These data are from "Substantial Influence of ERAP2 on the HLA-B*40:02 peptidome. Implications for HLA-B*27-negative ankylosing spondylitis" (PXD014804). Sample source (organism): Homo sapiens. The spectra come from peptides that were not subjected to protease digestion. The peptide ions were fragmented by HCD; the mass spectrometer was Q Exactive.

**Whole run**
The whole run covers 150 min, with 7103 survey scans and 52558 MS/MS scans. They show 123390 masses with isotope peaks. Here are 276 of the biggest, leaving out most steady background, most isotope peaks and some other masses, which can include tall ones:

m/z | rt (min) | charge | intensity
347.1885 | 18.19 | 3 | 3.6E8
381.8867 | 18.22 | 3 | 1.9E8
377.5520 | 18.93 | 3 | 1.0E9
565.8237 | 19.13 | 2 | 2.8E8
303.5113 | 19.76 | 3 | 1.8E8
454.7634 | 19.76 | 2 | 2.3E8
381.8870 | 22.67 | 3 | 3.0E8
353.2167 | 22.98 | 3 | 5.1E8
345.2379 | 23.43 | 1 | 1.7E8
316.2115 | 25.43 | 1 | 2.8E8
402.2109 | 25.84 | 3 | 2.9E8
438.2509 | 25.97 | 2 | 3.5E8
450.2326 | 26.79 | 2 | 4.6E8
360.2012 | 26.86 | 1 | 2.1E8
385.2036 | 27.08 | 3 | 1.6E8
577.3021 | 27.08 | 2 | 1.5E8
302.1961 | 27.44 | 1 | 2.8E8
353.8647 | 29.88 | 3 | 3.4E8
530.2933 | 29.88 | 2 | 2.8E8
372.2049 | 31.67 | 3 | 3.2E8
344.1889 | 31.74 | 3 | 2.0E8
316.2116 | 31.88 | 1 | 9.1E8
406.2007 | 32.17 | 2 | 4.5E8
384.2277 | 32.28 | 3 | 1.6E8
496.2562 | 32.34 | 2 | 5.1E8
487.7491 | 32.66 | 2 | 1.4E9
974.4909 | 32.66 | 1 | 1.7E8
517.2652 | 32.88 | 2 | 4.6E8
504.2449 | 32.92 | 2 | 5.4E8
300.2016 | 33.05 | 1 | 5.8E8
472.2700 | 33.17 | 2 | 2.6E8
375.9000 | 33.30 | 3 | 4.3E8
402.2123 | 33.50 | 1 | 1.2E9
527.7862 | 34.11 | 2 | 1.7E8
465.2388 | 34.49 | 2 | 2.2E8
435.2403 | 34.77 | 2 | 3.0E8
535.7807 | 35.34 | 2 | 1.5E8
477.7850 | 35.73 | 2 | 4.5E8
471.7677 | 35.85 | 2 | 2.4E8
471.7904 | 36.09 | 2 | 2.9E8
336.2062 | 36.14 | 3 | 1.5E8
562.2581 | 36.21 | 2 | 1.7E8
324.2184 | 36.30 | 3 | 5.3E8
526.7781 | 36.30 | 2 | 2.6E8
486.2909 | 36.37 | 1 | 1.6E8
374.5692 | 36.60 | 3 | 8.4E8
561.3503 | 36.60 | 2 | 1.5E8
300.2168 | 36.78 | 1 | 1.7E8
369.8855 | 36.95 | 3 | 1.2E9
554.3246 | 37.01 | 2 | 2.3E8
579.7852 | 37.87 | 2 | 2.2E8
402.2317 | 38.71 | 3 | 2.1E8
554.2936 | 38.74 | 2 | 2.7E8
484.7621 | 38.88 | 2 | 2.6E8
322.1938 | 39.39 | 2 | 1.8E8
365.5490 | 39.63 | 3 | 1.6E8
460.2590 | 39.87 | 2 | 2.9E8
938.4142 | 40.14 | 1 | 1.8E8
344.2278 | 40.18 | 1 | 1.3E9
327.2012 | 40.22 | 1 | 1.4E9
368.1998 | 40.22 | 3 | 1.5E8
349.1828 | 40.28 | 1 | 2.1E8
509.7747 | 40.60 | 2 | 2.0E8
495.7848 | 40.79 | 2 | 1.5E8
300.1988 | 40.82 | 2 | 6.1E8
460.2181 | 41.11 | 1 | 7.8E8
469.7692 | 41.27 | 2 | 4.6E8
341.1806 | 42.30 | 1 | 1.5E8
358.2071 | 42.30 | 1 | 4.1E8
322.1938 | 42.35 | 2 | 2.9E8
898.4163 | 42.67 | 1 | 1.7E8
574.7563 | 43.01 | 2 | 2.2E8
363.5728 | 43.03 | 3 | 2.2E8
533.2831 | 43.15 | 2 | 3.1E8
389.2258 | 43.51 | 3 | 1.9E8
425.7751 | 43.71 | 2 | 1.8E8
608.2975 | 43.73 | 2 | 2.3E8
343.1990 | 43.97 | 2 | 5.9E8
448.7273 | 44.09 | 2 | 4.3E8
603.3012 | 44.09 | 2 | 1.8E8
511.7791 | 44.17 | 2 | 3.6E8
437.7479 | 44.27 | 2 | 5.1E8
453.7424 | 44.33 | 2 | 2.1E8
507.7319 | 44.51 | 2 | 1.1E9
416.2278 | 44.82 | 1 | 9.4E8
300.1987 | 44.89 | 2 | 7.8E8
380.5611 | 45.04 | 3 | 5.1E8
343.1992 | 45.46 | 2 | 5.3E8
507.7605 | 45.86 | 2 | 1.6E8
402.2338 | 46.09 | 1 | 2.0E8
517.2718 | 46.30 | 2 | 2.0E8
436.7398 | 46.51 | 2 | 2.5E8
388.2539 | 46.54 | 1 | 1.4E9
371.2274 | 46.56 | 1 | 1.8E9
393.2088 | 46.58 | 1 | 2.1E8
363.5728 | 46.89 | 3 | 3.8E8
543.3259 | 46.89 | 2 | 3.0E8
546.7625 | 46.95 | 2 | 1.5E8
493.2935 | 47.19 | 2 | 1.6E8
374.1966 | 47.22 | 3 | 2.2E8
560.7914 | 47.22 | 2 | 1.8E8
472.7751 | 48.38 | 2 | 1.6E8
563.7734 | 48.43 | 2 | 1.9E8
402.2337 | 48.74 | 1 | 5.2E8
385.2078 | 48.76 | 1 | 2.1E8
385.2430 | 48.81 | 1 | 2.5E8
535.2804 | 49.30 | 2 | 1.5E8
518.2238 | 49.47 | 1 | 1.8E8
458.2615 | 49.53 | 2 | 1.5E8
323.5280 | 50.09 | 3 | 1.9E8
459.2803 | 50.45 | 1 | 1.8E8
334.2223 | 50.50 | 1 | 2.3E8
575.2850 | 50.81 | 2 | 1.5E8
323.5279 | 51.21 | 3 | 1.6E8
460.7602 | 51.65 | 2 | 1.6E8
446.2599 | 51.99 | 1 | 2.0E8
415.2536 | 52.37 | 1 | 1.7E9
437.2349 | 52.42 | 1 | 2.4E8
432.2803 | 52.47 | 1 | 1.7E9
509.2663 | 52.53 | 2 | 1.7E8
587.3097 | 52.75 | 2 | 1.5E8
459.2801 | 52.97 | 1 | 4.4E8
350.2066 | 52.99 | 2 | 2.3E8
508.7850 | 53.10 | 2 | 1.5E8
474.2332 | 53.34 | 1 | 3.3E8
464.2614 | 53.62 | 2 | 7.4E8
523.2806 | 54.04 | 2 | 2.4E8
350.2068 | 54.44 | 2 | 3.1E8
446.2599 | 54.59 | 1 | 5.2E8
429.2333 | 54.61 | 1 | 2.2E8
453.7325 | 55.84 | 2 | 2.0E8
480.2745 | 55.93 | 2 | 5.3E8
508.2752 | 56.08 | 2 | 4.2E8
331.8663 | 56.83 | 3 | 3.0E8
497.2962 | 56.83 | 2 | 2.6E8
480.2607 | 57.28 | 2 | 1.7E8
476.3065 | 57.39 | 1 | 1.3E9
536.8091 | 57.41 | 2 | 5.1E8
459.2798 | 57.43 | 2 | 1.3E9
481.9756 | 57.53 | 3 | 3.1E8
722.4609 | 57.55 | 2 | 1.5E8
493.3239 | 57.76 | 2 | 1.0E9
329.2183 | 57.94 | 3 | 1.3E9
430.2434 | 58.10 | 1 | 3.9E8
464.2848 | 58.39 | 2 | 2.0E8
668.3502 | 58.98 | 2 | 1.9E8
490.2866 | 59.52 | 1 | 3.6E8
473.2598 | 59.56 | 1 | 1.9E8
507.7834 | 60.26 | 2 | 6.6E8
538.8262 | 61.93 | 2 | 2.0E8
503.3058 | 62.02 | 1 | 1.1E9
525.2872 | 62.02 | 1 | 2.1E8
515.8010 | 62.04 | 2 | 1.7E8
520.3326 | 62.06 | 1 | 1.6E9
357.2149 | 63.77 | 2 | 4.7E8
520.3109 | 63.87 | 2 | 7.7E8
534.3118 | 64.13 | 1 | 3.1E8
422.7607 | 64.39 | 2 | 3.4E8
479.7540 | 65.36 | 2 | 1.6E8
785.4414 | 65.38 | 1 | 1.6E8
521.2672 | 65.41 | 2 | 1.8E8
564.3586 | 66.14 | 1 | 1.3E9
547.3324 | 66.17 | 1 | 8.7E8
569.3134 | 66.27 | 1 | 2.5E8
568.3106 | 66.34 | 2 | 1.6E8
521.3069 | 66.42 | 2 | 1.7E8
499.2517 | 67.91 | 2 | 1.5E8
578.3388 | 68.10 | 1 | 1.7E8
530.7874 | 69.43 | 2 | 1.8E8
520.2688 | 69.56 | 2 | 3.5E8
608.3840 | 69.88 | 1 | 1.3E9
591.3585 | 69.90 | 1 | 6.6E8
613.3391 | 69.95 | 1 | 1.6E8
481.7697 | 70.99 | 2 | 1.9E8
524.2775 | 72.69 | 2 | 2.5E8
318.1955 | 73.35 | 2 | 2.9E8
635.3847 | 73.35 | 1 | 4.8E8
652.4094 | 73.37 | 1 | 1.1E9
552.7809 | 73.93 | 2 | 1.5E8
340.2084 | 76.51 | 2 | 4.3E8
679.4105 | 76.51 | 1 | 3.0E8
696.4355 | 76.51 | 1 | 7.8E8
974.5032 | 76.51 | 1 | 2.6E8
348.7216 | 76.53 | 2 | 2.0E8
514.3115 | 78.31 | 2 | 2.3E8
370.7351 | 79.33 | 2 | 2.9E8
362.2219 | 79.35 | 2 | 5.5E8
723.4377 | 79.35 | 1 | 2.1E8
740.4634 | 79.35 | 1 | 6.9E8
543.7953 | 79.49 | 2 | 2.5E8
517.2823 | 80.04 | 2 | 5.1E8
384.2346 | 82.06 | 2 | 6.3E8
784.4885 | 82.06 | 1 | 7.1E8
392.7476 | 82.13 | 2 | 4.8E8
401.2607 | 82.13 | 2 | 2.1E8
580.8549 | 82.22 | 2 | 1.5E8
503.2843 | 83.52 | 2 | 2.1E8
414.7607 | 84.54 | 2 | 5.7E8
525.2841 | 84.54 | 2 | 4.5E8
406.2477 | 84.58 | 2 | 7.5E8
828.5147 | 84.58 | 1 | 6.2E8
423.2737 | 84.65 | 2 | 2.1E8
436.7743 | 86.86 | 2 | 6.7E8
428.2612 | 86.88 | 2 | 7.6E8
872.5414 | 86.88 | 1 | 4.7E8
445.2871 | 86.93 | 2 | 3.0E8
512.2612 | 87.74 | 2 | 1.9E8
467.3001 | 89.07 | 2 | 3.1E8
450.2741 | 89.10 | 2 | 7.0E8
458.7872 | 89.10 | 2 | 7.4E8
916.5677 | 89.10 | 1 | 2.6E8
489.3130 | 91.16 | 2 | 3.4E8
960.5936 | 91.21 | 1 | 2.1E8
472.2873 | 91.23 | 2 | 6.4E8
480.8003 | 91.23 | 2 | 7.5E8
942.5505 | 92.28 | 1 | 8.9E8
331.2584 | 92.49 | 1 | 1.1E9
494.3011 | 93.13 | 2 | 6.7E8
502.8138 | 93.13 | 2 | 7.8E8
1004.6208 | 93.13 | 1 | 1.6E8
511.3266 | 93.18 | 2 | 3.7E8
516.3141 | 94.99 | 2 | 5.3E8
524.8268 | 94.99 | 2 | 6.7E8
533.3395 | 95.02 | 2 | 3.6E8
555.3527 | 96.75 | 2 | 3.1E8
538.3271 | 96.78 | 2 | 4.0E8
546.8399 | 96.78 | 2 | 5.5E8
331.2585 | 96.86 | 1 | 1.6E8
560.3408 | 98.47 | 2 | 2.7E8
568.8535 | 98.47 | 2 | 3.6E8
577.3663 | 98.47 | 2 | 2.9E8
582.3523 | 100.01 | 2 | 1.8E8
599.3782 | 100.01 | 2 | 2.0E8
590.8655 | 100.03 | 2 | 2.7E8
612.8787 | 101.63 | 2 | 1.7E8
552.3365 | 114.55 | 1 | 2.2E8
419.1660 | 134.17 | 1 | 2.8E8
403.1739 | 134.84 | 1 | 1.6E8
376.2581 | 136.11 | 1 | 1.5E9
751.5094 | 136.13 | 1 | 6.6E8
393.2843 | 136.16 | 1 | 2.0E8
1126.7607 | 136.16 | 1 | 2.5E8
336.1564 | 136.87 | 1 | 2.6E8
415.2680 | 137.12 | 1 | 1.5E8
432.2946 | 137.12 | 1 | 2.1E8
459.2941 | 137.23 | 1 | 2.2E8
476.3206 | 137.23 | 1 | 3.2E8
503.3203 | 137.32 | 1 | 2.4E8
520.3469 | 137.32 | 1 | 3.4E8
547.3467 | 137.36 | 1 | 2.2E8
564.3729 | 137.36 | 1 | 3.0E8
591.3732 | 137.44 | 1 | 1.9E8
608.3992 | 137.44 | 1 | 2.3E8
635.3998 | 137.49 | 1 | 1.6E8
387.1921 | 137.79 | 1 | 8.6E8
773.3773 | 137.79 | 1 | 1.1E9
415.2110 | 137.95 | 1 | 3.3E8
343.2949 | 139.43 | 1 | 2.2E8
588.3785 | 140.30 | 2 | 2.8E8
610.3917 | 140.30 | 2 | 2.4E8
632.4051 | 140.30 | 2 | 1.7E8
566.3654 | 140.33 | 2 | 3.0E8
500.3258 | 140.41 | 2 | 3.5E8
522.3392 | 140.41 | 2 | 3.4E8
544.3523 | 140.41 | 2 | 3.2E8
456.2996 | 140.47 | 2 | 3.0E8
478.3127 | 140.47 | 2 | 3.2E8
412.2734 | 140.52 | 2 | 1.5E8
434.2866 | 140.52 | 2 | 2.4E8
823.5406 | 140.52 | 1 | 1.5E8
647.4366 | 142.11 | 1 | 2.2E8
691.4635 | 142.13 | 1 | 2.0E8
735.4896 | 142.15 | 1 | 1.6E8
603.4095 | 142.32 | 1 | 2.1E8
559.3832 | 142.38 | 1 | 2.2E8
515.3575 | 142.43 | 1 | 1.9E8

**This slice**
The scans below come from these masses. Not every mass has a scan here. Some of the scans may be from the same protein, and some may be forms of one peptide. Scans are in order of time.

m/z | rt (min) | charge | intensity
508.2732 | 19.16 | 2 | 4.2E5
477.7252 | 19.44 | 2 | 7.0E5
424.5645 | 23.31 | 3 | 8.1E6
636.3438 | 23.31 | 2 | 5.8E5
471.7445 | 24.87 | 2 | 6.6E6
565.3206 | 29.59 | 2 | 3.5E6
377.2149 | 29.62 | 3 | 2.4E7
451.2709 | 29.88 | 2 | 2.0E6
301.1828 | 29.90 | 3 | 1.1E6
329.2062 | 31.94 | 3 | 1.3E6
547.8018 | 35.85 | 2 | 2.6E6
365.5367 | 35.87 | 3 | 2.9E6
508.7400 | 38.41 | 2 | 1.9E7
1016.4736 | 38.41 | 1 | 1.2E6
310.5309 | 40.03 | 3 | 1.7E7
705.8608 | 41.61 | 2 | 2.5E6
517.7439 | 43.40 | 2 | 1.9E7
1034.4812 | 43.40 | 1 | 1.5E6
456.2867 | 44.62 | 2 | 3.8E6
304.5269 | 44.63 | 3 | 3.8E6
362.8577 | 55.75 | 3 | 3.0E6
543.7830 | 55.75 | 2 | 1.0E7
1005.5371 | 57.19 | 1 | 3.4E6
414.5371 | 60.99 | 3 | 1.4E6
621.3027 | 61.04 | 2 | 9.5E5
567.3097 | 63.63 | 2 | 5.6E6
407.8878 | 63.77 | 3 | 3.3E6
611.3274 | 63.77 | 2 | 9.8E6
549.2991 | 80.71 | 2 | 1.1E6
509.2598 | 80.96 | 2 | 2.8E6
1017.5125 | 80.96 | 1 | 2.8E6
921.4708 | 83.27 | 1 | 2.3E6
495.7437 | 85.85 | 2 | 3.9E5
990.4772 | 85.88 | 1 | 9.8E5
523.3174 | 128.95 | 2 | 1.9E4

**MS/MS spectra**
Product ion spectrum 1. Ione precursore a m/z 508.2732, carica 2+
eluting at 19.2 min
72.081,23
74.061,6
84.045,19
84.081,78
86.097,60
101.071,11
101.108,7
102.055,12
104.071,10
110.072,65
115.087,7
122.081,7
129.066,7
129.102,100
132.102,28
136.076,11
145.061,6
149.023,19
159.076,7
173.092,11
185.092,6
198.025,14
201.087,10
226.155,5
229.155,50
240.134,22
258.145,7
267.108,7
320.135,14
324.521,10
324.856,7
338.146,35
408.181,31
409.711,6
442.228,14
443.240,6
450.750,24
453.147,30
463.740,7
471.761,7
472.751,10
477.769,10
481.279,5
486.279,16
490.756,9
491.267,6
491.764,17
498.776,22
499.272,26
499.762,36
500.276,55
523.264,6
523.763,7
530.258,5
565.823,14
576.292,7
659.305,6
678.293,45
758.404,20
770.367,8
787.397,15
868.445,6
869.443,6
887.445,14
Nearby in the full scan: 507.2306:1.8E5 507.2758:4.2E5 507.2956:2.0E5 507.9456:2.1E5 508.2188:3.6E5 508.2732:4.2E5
Best match: KESAKDQPL (near certain, 99%)
From: A-kinase anchor protein 11 (AKAP11, Q9UKA4)
Peak labels:
- 84.045: imm. E-H2O
- 84.081: imm. K-NH3
- 86.097: imm. L/I
- 101.071: imm. Q
- 101.108: a1
- 102.055: imm. E
- 132.102: y1
- 229.155: y2
- 240.134: b2-H2O
- 258.145: b2
- 499.272: p-H2O^2
- 499.762: p-NH3^2
- 758.404: y7
- 770.367: b7-NH3
- 787.397: b7
- 869.443: y8-H2O
- 887.445: y8

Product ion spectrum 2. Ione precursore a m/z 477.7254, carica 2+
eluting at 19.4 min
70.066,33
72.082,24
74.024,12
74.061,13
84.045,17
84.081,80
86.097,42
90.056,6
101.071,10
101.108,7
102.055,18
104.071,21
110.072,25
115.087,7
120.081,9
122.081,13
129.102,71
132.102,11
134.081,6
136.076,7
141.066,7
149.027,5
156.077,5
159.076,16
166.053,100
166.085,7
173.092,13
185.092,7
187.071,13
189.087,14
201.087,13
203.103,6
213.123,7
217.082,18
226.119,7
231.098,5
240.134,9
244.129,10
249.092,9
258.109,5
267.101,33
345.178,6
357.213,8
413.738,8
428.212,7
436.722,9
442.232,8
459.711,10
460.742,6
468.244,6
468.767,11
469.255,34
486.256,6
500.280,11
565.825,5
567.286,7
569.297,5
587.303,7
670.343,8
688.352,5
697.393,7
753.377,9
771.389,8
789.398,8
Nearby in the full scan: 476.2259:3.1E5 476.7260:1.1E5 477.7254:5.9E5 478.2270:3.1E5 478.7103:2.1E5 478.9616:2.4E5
Best match: KDIETTTM(ox) (near certain, 99%)
From: Lysine-specific demethylase RSBN1L (RSBN1L, Q6PCB5)
Peak labels:
- 74.061: imm. T
- 84.045: imm. E-H2O
- 84.081: imm. K-NH3
- 86.097: imm. L/I
- 101.108: a1
- 102.055: imm. E
- 166.053: y1
- 203.103: y2-CH4SO
- 226.119: b2-H2O
- 244.129: b2
- 249.092: y2-H2O
- 267.101: y2
- 357.213: b3
- 468.244: b4-H2O
- 486.256: b4
- 569.297: b5-H2O
- 587.303: b5
- 670.343: b6-H2O
- 688.352: b6
- 771.389: b7-H2O
- 789.398: b7

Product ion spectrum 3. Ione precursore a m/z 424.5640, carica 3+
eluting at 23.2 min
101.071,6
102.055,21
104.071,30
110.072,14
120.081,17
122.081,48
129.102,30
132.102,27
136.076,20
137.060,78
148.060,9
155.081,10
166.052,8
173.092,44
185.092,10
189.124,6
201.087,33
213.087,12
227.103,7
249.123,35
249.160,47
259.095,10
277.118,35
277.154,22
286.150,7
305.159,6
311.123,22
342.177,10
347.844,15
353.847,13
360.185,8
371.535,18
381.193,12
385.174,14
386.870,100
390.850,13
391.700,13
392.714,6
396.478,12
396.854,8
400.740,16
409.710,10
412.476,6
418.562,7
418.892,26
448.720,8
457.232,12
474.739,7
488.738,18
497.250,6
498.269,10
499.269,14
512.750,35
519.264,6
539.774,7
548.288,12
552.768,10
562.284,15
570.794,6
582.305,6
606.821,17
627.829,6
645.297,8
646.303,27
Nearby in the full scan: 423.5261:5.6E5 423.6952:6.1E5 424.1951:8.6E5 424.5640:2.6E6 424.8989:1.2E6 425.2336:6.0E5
Best match: REGERREQVL (very likely, 90%)
From: Centrosomal protein of 55 kDa (CEP55, Q53EZ4)
Peak labels:
- 101.071: imm. Q
- 102.055: imm. E
- 132.102: y1
- 286.150: b2
- 392.714: b6^2
- 400.740: y6^2
- 418.562: p-H2O^3
- 418.892: p-NH3^3
- 448.720: b7-NH3^2
- 457.232: b7^2
- 512.750: b8-NH3^2
- 562.284: b9-NH3^2
- 570.794: b9^2

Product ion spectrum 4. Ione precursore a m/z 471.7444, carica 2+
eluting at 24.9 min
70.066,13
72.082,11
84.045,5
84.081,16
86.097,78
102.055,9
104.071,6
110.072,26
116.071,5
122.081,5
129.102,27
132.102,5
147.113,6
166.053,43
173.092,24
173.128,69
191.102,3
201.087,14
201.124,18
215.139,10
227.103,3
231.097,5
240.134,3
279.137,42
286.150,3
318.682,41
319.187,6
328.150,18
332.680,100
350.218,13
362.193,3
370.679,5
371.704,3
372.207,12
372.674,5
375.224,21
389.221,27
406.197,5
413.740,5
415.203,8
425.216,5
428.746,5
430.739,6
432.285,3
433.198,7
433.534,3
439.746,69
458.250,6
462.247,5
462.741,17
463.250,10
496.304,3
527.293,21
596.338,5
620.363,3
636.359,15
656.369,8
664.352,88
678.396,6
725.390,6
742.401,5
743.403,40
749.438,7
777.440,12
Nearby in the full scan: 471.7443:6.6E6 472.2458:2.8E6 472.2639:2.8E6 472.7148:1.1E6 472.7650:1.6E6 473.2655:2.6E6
Best match: REIAGHIM(ox) (very likely, 95%)
From: Pumilio homolog 1 (PUM1, Q14671)
Peak labels:
- 84.045: imm. E-H2O
- 86.097: imm. L/I
- 102.055: imm. E
- 110.072: imm. H
- 166.053: y1
- 215.139: y2-CH4SO
- 279.137: y2
- 286.150: b2
- 332.680: b6^2
- 389.221: b7^2
- 439.746: p-CH4SO^2
- 462.741: p-H2O^2
- 527.293: b5
- 636.359: a6
- 664.352: b6
- 749.438: a7
- 777.440: b7

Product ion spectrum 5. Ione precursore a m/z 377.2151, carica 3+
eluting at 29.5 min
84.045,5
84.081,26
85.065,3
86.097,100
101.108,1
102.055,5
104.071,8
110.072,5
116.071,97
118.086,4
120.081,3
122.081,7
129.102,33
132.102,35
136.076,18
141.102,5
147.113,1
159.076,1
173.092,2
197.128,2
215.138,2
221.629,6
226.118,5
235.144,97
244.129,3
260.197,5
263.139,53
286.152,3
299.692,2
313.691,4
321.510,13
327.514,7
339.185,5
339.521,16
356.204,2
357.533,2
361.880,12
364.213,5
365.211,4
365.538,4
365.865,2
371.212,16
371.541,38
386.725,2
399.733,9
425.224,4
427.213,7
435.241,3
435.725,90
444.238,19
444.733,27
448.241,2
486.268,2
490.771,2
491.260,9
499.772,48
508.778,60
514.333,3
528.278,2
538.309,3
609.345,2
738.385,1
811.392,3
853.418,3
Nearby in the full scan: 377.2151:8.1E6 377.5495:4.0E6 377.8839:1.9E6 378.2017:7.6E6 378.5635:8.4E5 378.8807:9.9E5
Best match: RERLAEDKL (near certain, 99%)
From: Serine/threonine-protein kinase Nek2 (NEK2, P51955)
Peak labels:
- 84.045: imm. E-H2O
- 84.081: imm. K-NH3
- 86.097: imm. L/I
- 101.108: imm. K
- 102.055: imm. E
- 132.102: y1
- 221.629: b3^2
- 260.197: y2
- 286.152: b2
- 313.691: b5^2
- 371.212: p-H2O^3
- 371.541: p-NH3^3
- 425.224: b3-NH3
- 427.213: b7-NH3^2
- 435.725: b7^2
- 490.771: b8-H2O^2
- 491.260: b8-NH3^2
- 499.772: b8^2
- 538.309: b4-NH3
- 609.345: b5-NH3
- 738.385: b6-NH3
- 853.418: b7-NH3

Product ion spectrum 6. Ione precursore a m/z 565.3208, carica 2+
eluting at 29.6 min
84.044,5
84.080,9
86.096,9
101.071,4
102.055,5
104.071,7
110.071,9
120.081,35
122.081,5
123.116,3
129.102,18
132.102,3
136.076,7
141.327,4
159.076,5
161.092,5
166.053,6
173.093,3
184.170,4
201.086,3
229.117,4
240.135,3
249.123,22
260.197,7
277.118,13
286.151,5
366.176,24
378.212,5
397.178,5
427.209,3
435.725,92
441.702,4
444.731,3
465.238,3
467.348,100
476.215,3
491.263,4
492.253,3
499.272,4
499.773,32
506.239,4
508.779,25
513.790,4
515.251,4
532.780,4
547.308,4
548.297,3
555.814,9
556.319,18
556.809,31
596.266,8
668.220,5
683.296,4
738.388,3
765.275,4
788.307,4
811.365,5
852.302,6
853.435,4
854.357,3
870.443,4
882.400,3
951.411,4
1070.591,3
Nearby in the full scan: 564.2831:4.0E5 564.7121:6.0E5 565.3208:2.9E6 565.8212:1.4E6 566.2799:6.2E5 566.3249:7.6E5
The same neutral mass as scan 5, in a different charge state and at about the same time. Shared peaks include scan 5's b2, b7^2, b8^2, y1 and y2.
Best match: RERLAEDKL (very likely, 85%)
From: Serine/threonine-protein kinase Nek2 (NEK2, P51955)
Peak labels:
- 84.044: imm. E-H2O
- 84.080: imm. K-NH3
- 86.096: imm. L/I
- 102.055: imm. E
- 132.102: y1
- 260.197: y2
- 286.151: b2
- 378.212: b6^2
- 427.209: b7-NH3^2
- 435.725: b7^2
- 491.263: b8-NH3^2
- 499.773: b8^2
- 556.319: p-H2O^2
- 556.809: p-NH3^2
- 738.388: b6-NH3
- 870.443: b7

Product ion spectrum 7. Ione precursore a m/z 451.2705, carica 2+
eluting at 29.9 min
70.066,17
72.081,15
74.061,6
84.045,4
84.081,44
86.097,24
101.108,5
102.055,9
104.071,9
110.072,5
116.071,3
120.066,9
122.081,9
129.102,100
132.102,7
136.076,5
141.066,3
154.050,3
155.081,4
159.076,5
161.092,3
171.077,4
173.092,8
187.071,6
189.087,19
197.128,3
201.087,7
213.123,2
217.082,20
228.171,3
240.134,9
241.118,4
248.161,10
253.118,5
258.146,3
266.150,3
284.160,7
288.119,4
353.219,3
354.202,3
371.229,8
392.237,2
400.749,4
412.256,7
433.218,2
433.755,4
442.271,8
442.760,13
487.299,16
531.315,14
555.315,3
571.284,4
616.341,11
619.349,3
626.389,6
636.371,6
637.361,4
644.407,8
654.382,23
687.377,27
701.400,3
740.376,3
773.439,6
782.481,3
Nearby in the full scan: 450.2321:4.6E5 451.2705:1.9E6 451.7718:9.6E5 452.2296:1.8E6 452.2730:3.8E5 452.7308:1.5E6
Best match: KELPSVKT (near certain, 99%)
From: A-kinase anchor protein 11 (AKAP11, Q9UKA4)
Peak labels:
- 70.066: imm. P
- 72.081: imm. V
- 74.061: imm. T
- 84.045: imm. E-H2O
- 84.081: imm. K-NH3
- 86.097: imm. L/I
- 101.108: a1
- 102.055: y1-H2O
- 120.066: y1
- 240.134: b2-H2O
- 241.118: b2-NH3
- 248.161: y2
- 258.146: b2
- 266.150: internal-PSV-H2O
- 284.160: internal-PSV
- 353.219: b3-H2O
- 354.202: b3-NH3
- 371.229: b3
- 412.256: internal-PSVK
- 442.271: p-H2O^2
- 442.760: p-NH3^2
- 531.315: y5
- 555.315: b5
- 626.389: y6-H2O
- 636.371: b6-H2O
- 637.361: b6-NH3
- 654.382: b6
- 773.439: y7
- 782.481: b7

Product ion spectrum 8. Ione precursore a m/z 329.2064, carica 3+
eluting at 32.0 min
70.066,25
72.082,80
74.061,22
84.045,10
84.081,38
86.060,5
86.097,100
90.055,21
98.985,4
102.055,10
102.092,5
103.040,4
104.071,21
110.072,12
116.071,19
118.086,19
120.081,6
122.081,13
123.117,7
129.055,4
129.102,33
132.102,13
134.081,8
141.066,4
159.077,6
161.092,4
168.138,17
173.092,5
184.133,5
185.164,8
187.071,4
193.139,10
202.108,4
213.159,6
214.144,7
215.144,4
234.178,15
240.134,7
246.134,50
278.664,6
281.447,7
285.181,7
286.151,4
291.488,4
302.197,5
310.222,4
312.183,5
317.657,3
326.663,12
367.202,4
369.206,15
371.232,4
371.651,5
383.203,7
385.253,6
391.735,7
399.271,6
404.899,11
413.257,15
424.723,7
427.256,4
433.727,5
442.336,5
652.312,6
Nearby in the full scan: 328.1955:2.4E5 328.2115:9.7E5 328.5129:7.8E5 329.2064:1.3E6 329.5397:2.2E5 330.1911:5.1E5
Best match: KEINKIVAA (likely, 80%)
From: Centriolin (CNTRL, Q7Z7A1), if the peptide is right
Peak labels:
- 72.082: imm. V
- 84.045: imm. E-H2O
- 84.081: imm. K-NH3
- 86.097: imm. L/I
- 90.055: y1
- 102.055: imm. E
- 161.092: y2
- 240.134: b2-H2O
- 371.232: b3
- 413.257: b7^2

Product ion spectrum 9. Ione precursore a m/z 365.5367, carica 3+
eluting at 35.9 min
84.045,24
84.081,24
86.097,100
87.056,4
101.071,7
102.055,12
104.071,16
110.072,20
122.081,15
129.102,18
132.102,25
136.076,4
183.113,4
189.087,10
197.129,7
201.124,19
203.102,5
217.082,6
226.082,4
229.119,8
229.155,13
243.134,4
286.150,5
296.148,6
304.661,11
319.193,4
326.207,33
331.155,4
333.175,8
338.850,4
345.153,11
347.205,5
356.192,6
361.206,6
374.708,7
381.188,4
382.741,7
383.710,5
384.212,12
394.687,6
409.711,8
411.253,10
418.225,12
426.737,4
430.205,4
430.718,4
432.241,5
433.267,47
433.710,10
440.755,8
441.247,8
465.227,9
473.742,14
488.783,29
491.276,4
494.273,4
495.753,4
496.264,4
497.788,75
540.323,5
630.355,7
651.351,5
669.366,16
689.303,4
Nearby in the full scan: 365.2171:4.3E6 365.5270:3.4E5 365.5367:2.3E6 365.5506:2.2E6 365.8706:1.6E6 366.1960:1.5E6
Best match: KEVHNLNQL (near certain, 99%)
From: Centrosomal protein of 55 kDa (CEP55, Q53EZ4)
Peak labels:
- 84.045: imm. E-H2O
- 84.081: imm. K-NH3
- 86.097: imm. L/I
- 87.056: imm. N
- 101.071: imm. Q
- 102.055: imm. E
- 110.072: imm. H
- 132.102: y1
- 243.134: y2-NH3
- 296.148: b5-NH3^2
- 304.661: b5^2
- 356.192: y3-H2O
- 361.206: b6^2
- 409.711: b7-NH3^2
- 418.225: b7^2
- 473.742: b8-NH3^2
- 494.273: b4

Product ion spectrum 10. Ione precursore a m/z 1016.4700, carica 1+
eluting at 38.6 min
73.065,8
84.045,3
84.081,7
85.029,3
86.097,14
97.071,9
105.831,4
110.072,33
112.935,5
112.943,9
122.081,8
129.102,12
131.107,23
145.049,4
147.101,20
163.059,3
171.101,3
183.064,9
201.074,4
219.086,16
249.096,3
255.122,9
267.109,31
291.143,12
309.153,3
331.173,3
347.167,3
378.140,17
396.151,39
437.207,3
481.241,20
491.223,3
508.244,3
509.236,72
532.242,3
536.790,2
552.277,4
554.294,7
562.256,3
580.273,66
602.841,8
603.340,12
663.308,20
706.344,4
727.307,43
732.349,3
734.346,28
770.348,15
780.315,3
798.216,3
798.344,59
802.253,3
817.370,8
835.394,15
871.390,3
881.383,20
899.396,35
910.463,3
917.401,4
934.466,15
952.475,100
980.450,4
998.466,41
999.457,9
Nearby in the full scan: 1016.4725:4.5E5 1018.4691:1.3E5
Best match: HEEIAM(ox)ATV (near certain, 99%)
From: Fructose-bisphosphate aldolase A (ALDOA, P04075)
Peak labels:
- 84.045: imm. E-H2O
- 86.097: imm. L/I
- 110.072: imm. H
- 267.109: b2
- 396.151: b3
- 437.207: y4
- 481.241: a4
- 491.223: b4-H2O
- 508.244: y5
- 509.236: b4
- 552.277: a5
- 580.273: b5
- 663.308: b6-CH4SO
- 727.307: b6
- 734.346: b7-CH4SO
- 770.348: a7
- 798.344: b7
- 835.394: b8-CH4SO
- 881.383: b8-H2O
- 899.396: b8
- 952.475: p-CH4SO
- 998.466: p-H2O

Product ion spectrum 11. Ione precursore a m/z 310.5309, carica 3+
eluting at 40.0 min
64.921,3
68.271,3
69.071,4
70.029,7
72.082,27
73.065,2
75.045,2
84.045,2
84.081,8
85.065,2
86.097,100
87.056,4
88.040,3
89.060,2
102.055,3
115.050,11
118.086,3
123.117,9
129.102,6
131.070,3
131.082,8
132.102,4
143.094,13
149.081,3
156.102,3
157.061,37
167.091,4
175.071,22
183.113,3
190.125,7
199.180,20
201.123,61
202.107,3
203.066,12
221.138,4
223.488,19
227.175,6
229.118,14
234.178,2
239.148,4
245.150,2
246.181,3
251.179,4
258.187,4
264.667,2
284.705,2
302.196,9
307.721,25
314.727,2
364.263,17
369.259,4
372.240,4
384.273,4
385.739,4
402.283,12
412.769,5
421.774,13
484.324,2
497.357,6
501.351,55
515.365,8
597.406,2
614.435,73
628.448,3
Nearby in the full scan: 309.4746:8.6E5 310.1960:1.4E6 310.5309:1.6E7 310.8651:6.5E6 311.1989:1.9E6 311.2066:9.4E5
Best match: SDILVRKV (near certain, 99%)
From: Coiled-coil domain-containing protein 82 (CCDC82, Q8N4S0)
Peak labels:
- 72.082: imm. V
- 84.081: imm. K-NH3
- 86.097: imm. L/I
- 88.040: imm. D
- 118.086: y1
- 175.071: a2
- 199.180: internal-IL-CO
- 201.123: internal-DI-CO
- 203.066: b2
- 227.175: internal-IL
- 229.118: internal-DI
- 246.181: y2
- 251.179: y4^2
- 307.721: y5^2
- 364.263: y6^2
- 369.259: internal-LVR
- 384.273: y3-H2O
- 402.283: y3
- 412.769: y7-H2O^2
- 421.774: y7^2
- 484.324: y4-NH3
- 497.357: internal-LVRK
- 501.351: y4
- 597.406: y5-NH3
- 614.435: y5

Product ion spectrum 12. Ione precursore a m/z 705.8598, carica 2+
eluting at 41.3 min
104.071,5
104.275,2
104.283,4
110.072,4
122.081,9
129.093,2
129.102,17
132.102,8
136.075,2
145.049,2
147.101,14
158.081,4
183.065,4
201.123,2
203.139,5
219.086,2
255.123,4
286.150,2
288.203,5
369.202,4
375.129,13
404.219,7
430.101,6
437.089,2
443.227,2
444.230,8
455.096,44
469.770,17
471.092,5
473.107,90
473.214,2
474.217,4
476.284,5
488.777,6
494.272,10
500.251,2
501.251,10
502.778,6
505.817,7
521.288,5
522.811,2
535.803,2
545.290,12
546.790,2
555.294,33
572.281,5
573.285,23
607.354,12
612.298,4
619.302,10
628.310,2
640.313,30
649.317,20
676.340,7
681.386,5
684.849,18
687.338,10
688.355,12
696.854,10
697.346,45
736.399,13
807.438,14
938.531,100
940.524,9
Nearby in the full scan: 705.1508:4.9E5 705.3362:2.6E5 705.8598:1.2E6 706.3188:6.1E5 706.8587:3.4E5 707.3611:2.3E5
Best match: REYRPEYERL (likely, 80%)
From: GPN-loop GTPase 1 (GPN1, Q9HCN4), if the peptide is right
Peak labels:
- 132.102: y1
- 136.075: imm. Y
- 286.150: b2
- 288.203: y2
- 619.302: y9-NH3^2
- 640.313: b9^2
- 696.854: p-H2O^2
- 697.346: p-NH3^2

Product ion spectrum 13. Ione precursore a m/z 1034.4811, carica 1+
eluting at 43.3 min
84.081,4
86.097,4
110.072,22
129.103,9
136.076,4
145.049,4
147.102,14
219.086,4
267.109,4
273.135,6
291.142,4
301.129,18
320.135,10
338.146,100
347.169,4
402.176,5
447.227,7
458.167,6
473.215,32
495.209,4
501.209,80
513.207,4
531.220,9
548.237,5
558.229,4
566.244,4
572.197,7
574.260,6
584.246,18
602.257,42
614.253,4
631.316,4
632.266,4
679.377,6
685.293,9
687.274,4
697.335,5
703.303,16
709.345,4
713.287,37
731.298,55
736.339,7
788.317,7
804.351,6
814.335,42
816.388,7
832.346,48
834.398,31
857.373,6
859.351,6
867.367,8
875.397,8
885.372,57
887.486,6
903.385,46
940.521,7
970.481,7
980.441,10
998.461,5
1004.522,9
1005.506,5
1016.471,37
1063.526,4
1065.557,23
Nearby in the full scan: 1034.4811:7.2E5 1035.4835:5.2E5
Best match: AEHYTETAL (near certain, 99%)
From: SRSF protein kinase 1 (SRPK1, Q96SB4)
Peak labels:
- 86.097: imm. L/I
- 110.072: imm. H
- 136.076: imm. Y
- 267.109: internal-EH
- 273.135: internal-HY-CO
- 301.129: internal-HY
- 338.146: b3
- 402.176: internal-HYT
- 473.215: a4
- 495.209: internal-YTET
- 501.209: b4
- 531.220: internal-EHYT
- 574.260: a5
- 584.246: b5-H2O
- 602.257: b5
- 697.335: y6
- 703.303: a6
- 713.287: b6-H2O
- 731.298: b6
- 804.351: a7
- 814.335: b7-H2O
- 816.388: y7-H2O
- 832.346: b7
- 834.398: y7
- 885.372: b8-H2O
- 903.385: b8
- 1016.471: p-H2O

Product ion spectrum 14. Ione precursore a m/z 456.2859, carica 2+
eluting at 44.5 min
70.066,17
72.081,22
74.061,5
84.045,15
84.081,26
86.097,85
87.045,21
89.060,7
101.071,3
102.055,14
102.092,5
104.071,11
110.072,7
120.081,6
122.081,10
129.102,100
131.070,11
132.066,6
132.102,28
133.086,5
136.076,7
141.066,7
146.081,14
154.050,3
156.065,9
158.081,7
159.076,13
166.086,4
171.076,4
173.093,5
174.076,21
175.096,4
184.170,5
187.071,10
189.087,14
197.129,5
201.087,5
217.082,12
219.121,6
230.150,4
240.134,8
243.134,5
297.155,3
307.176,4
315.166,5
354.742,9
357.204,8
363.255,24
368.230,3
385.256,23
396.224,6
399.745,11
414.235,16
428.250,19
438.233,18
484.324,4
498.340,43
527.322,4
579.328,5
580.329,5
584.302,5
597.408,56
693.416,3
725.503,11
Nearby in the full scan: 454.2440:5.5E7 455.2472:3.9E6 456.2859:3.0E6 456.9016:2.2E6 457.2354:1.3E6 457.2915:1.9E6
Best match: GEKVIPRL (near certain, 98%)
From: Deoxynucleotidyltransferase terminal-interacting protein 1 (DNTTIP1, Q9H147)
Peak labels:
- 70.066: imm. P
- 72.081: imm. V
- 84.045: imm. E-H2O
- 84.081: imm. K-NH3
- 86.097: imm. L/I
- 102.055: imm. E
- 132.102: y1
- 159.076: a2
- 187.071: b2
- 297.155: b3-H2O
- 315.166: b3
- 354.742: y6-NH3^2
- 363.255: y6^2
- 368.230: y3-NH3
- 385.256: y3
- 396.224: b4-H2O
- 414.235: b4
- 498.340: y4
- 527.322: b5
- 597.408: y5
- 725.503: y6

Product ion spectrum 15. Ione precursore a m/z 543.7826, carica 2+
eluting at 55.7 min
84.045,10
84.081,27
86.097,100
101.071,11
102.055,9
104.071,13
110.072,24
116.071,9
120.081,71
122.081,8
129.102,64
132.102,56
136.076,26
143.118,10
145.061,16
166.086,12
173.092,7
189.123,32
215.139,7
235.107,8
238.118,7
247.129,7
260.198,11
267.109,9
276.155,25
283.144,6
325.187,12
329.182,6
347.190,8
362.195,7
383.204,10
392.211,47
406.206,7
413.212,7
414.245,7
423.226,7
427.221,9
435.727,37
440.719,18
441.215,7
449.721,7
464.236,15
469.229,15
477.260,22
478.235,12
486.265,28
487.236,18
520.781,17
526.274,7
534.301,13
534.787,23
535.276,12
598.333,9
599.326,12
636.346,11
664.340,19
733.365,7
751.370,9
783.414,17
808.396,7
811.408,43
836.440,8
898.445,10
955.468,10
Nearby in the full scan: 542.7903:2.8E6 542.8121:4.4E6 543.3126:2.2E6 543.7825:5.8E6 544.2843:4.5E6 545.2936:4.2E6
Best match: REKSYFSGL (near certain, 99%)
From: 5-aminolevulinate synthase, non-specific, mitochondrial (ALAS1, P13196)
Peak labels:
- 84.045: imm. E-H2O
- 84.081: imm. K-NH3
- 86.097: imm. L/I
- 102.055: imm. E
- 120.081: imm. F
- 132.102: y1
- 136.076: imm. Y
- 145.061: internal-SG
- 189.123: y2
- 235.107: internal-FS
- 276.155: y3
- 406.206: b6^2
- 414.245: b3
- 423.226: y4
- 440.719: b7-H2O^2
- 441.215: b7-NH3^2
- 449.721: b7^2
- 469.229: b8-H2O^2
- 478.235: b8^2
- 636.346: a5
- 664.340: b5
- 783.414: a6
- 811.408: b6
- 898.445: b7
- 955.468: b8

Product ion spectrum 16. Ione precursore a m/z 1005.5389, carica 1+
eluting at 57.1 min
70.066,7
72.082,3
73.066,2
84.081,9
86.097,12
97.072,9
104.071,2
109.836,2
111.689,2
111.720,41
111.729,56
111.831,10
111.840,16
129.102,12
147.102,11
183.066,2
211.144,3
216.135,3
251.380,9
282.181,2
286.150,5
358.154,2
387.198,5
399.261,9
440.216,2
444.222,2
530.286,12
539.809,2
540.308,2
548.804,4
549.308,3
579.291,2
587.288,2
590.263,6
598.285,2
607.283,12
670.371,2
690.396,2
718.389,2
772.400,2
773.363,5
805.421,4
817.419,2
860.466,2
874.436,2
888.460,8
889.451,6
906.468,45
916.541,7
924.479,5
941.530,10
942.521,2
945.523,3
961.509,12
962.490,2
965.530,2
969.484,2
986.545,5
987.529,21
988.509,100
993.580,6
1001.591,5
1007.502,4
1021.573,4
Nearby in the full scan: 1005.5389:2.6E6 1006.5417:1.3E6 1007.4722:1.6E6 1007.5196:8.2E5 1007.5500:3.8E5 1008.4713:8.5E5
Best match: RETGYPLAV (near certain, 99%)
From: Ubiquitin carboxyl-terminal hydrolase 5 (USP5, P45974)
Peak labels:
- 70.066: imm. P
- 72.082: imm. V
- 86.097: imm. L/I
- 282.181: internal-PLA
- 286.150: b2
- 387.198: b3
- 399.261: y4
- 444.222: b4
- 579.291: a5
- 590.263: b5-NH3
- 607.283: b5
- 817.419: b7
- 860.466: a8
- 888.460: b8
- 987.529: p-H2O
- 988.509: p-NH3

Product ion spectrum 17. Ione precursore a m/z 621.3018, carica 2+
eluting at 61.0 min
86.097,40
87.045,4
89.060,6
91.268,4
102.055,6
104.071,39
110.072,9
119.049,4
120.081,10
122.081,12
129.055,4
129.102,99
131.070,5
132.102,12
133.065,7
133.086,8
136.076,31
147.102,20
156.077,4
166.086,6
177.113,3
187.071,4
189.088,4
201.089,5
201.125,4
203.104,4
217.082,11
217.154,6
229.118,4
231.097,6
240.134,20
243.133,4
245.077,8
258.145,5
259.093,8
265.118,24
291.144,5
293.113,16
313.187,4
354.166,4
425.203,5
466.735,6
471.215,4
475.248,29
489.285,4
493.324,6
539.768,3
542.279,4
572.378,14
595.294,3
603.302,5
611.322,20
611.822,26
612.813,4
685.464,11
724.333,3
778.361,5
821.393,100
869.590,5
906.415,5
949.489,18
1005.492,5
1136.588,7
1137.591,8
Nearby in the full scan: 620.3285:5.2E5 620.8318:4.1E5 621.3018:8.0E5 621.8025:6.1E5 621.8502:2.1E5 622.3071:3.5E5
Best match: YEKPERWSF (near certain, 99%)
From: Deoxycytidine kinase (DCK, P27707)
Peak labels:
- 102.055: imm. E
- 120.081: imm. F
- 136.076: imm. Y
- 166.086: y1
- 265.118: a2
- 293.113: b2
- 466.735: y7-NH3^2
- 475.248: y7^2
- 539.768: y8^2
- 595.294: y4
- 724.333: y5
- 821.393: y6
- 949.489: y7

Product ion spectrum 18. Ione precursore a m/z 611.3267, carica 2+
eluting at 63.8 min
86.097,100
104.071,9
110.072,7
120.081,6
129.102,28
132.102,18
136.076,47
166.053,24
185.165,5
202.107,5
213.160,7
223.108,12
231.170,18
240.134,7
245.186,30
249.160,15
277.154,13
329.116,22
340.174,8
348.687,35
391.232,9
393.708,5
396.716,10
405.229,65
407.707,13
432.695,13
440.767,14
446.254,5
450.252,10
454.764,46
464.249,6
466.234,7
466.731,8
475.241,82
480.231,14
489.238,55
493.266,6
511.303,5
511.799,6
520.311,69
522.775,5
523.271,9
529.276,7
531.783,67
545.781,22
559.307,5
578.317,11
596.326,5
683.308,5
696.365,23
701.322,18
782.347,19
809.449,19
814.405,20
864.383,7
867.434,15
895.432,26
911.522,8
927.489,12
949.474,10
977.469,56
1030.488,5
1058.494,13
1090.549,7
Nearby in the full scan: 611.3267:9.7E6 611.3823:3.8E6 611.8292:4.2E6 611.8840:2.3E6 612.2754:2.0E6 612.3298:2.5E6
Best match: REKDGDLYIL (near certain, 99%)
From: Heparan sulfate 2-O-sulfotransferase 1 (HS2ST1, Q7LGA3)
Peak labels:
- 86.097: imm. L/I
- 132.102: y1
- 136.076: imm. Y
- 245.186: y2
- 407.707: b7^2
- 480.231: b8-H2O^2
- 489.238: b8^2
- 529.276: b4
- 545.781: b9^2
- 683.308: b6-H2O
- 701.322: b6
- 814.405: b7
- 949.474: a8
- 977.469: b8
- 1090.549: b9

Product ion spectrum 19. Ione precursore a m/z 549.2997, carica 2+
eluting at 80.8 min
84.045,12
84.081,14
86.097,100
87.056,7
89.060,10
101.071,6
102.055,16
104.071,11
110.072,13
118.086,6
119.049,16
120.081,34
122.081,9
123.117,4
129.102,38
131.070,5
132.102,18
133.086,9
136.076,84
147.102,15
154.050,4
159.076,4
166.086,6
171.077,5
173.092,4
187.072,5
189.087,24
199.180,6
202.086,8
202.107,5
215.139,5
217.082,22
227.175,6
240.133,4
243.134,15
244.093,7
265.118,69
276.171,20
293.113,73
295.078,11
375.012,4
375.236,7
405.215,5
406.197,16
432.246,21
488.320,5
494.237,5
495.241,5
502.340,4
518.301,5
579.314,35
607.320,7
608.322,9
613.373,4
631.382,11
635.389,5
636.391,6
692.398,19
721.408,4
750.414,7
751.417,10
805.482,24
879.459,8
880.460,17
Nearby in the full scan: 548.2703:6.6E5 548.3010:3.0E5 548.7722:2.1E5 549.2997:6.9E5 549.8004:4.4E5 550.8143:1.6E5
Best match: YELLFKEGV (near certain, 99%)
From: Small ribosomal subunit protein eS10 (RPS10, P46783)
Peak labels:
- 84.045: imm. E-H2O
- 84.081: imm. K-NH3
- 86.097: imm. L/I
- 102.055: imm. E
- 118.086: y1
- 120.081: imm. F
- 136.076: imm. Y
- 159.076: internal-EG-CO
- 187.072: internal-EG
- 199.180: internal-LL-CO
- 215.139: internal-EL-CO
- 227.175: internal-LL
- 243.134: internal-EL
- 265.118: a2
- 276.171: internal-FK
- 293.113: b2
- 405.215: internal-FKE
- 406.197: b3
- 432.246: y4
- 502.340: internal-LLFK
- 518.301: internal-LFKE
- 579.314: y5
- 692.398: y6
- 805.482: y7
Apparently also in the isolation window: SEEDFIRSL (2+), giving y1 132.102, b2 217.082, y3 375.236, y4 488.320, y5 635.389, y6 750.414, y7 879.459

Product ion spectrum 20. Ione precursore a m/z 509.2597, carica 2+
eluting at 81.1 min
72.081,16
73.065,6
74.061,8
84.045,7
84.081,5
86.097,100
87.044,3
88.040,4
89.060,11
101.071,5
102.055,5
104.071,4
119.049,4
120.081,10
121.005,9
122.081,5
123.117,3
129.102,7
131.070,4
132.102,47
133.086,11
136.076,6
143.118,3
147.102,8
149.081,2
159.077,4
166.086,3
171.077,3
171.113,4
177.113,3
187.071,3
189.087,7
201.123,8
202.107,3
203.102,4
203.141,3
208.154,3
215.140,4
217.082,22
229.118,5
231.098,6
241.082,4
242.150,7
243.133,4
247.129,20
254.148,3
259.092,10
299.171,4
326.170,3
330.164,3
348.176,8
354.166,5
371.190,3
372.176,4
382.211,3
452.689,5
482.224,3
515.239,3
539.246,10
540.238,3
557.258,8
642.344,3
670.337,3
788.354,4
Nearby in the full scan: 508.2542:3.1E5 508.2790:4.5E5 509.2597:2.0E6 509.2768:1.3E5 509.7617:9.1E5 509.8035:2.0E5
Best match: EEIQGLTDL (near certain, 99%)
From: Centriolin (CNTRL, Q7Z7A1)
Peak labels:
- 74.061: imm. T
- 84.045: imm. E-H2O
- 86.097: imm. L/I
- 88.040: imm. D
- 101.071: imm. Q
- 102.055: a1
- 132.102: y1
- 143.118: internal-GL-CO
- 171.113: internal-GL
- 189.087: internal-TD-CO
- 215.140: internal-LT
- 217.082: internal-TD
- 229.118: y2-H2O
- 231.098: a2
- 241.082: b2-H2O
- 242.150: internal-IQ
- 243.133: internal-EI
- 247.129: y2
- 259.092: b2
- 299.171: internal-IQG
- 330.164: y3-H2O
- 348.176: y3
- 354.166: b3-H2O
- 371.190: internal-EIQ
- 372.176: b3
- 482.224: b4-H2O
- 539.246: b5-H2O
- 557.258: b5
- 642.344: a6
- 670.337: b6

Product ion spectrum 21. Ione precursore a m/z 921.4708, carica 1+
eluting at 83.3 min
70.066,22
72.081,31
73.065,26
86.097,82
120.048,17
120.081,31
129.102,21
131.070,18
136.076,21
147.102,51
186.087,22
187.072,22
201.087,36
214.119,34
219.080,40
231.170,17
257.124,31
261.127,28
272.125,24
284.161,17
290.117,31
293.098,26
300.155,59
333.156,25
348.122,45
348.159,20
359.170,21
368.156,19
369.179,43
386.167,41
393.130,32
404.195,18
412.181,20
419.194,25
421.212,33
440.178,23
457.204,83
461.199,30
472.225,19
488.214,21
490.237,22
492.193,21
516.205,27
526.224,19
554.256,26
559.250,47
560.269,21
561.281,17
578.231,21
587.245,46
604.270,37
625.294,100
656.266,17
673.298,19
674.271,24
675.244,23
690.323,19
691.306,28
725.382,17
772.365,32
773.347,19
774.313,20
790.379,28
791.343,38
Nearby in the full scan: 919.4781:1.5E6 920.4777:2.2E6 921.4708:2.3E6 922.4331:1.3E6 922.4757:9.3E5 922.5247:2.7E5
Best match: AEANAFSVL (near certain, 99%)
From: Cytochrome b-c1 complex subunit 2, mitochondrial (UQCRC2, P22695)
Peak labels:
- 72.081: imm. V
- 86.097: imm. L/I
- 120.081: imm. F
- 201.087: b2
- 231.170: y2
- 257.124: internal-ANA
- 272.125: b3
- 333.156: internal-NAF
- 368.156: b4-H2O
- 386.167: b4
- 404.195: internal-ANAF
- 440.178: b5-NH3
- 457.204: b5
- 587.245: b6-NH3
- 604.270: b6
- 673.298: b7-H2O
- 674.271: b7-NH3
- 691.306: b7
- 772.365: b8-H2O
- 773.347: b8-NH3
- 790.379: b8

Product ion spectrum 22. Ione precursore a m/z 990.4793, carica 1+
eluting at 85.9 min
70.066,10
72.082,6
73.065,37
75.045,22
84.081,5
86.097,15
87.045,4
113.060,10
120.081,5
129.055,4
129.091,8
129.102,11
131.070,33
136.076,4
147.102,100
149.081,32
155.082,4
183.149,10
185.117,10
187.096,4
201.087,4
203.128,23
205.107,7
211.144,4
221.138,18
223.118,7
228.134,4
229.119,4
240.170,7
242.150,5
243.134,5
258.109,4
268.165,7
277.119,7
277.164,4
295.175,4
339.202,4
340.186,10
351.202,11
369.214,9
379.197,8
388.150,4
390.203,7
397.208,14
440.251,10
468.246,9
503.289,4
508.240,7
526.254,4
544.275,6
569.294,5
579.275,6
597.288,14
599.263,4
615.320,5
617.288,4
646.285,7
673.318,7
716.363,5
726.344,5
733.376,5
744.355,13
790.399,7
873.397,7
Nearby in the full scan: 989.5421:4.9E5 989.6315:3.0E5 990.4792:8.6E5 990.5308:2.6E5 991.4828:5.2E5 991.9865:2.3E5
Best match: AEGPIEFEV (near certain, 99%)
From: Melanoma-associated antigen E1 (MAGEE1, Q9HCI5)
Peak labels:
- 70.066: imm. P
- 72.082: imm. V
- 86.097: imm. L/I
- 120.081: imm. F
- 201.087: b2
- 229.119: y2-H2O
- 258.109: b3
- 440.251: a5
- 468.246: b5
- 569.294: a6
- 579.275: b6-H2O
- 597.288: b6
- 716.363: a7
- 726.344: b7-H2O
- 733.376: y6
- 744.355: b7
- 790.399: y7
- 873.397: b8

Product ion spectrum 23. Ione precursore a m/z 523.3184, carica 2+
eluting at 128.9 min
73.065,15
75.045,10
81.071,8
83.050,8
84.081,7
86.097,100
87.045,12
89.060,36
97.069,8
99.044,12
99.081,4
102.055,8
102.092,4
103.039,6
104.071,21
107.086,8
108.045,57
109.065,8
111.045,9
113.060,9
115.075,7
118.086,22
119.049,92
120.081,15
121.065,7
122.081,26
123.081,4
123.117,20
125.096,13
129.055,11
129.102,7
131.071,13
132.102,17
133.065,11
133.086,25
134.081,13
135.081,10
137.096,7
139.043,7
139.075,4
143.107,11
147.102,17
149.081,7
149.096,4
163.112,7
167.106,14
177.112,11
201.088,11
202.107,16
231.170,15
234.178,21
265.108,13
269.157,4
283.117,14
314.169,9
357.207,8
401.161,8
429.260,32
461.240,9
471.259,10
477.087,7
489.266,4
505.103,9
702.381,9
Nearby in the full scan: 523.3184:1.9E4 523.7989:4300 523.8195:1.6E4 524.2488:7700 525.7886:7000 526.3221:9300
Best match: AELLQFLLV (near certain, 98%)
From: Melanoma-associated antigen E1 (MAGEE1, Q9HCI5)
Peak labels:
- 86.097: imm. L/I
- 102.055: imm. E
- 118.086: y1
- 120.081: imm. F
- 201.088: b2
- 231.170: y2
- 314.169: b3
- 702.381: b6

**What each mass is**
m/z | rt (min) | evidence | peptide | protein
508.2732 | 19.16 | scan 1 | KESAKDQPL | AKAP11
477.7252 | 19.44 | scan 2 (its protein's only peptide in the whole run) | KDIETTTM(ox) | RSBN1L (rests on one peptide)
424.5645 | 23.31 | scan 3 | REGERREQVL | CEP55
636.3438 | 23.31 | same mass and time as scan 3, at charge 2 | REGERREQVL | CEP55
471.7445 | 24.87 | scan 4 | REIAGHIM(ox) | PUM1
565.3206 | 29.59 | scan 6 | RERLAEDKL | NEK2
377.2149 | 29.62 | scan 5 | RERLAEDKL | NEK2
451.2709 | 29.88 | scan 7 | KELPSVKT | AKAP11
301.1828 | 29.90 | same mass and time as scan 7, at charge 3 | KELPSVKT | AKAP11
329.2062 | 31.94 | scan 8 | KEINKIVAA (uncertain) | CNTRL, if the peptide is right
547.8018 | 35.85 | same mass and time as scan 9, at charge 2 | KEVHNLNQL | CEP55
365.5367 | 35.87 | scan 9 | KEVHNLNQL | CEP55
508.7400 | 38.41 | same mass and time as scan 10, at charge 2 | HEEIAM(ox)ATV | ALDOA
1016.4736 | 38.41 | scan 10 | HEEIAM(ox)ATV | ALDOA
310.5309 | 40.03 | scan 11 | SDILVRKV | CCDC82
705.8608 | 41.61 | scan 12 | REYRPEYERL (uncertain) | GPN1, if the peptide is right
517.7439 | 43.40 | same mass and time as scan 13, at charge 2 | AEHYTETAL | SRPK1
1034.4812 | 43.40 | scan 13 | AEHYTETAL | SRPK1
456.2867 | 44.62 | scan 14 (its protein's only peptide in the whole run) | GEKVIPRL | DNTTIP1 (rests on one peptide)
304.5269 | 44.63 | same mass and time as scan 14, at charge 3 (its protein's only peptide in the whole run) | GEKVIPRL | DNTTIP1 (rests on one peptide)
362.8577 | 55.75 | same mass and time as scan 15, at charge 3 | REKSYFSGL | ALAS1
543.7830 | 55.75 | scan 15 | REKSYFSGL | ALAS1
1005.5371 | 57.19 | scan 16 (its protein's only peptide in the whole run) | RETGYPLAV | USP5 (rests on one peptide)
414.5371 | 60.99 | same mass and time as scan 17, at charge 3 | YEKPERWSF | DCK
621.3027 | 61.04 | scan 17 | YEKPERWSF | DCK
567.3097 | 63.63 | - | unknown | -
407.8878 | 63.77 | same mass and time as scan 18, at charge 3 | REKDGDLYIL | HS2ST1
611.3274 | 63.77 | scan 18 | REKDGDLYIL | HS2ST1
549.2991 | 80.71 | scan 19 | YELLFKEGV | RPS10
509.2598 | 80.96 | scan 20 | EEIQGLTDL | CNTRL
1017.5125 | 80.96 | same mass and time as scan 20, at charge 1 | EEIQGLTDL | CNTRL
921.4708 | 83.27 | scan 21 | AEANAFSVL | UQCRC2
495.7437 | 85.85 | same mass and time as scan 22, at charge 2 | AEGPIEFEV | MAGEE1
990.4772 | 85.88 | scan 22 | AEGPIEFEV | MAGEE1
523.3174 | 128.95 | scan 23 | AELLQFLLV | MAGEE1

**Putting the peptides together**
- Scans 1 and 7: 2 peptides of A-kinase anchor protein 11 (AKAP11, Q9UKA4). These scans cover residues 259-266 and 1037-1045 of its 1901 residues.
- Scans 3 and 9: 2 peptides of Centrosomal protein of 55 kDa (CEP55, Q53EZ4). These scans cover residues 109-118 and 274-282 of its 464 residues.
- Scans 22 and 23: 2 peptides of Melanoma-associated antigen E1 (MAGEE1, Q9HCI5). These scans cover residues 453-461 and 496-504 of its 957 residues.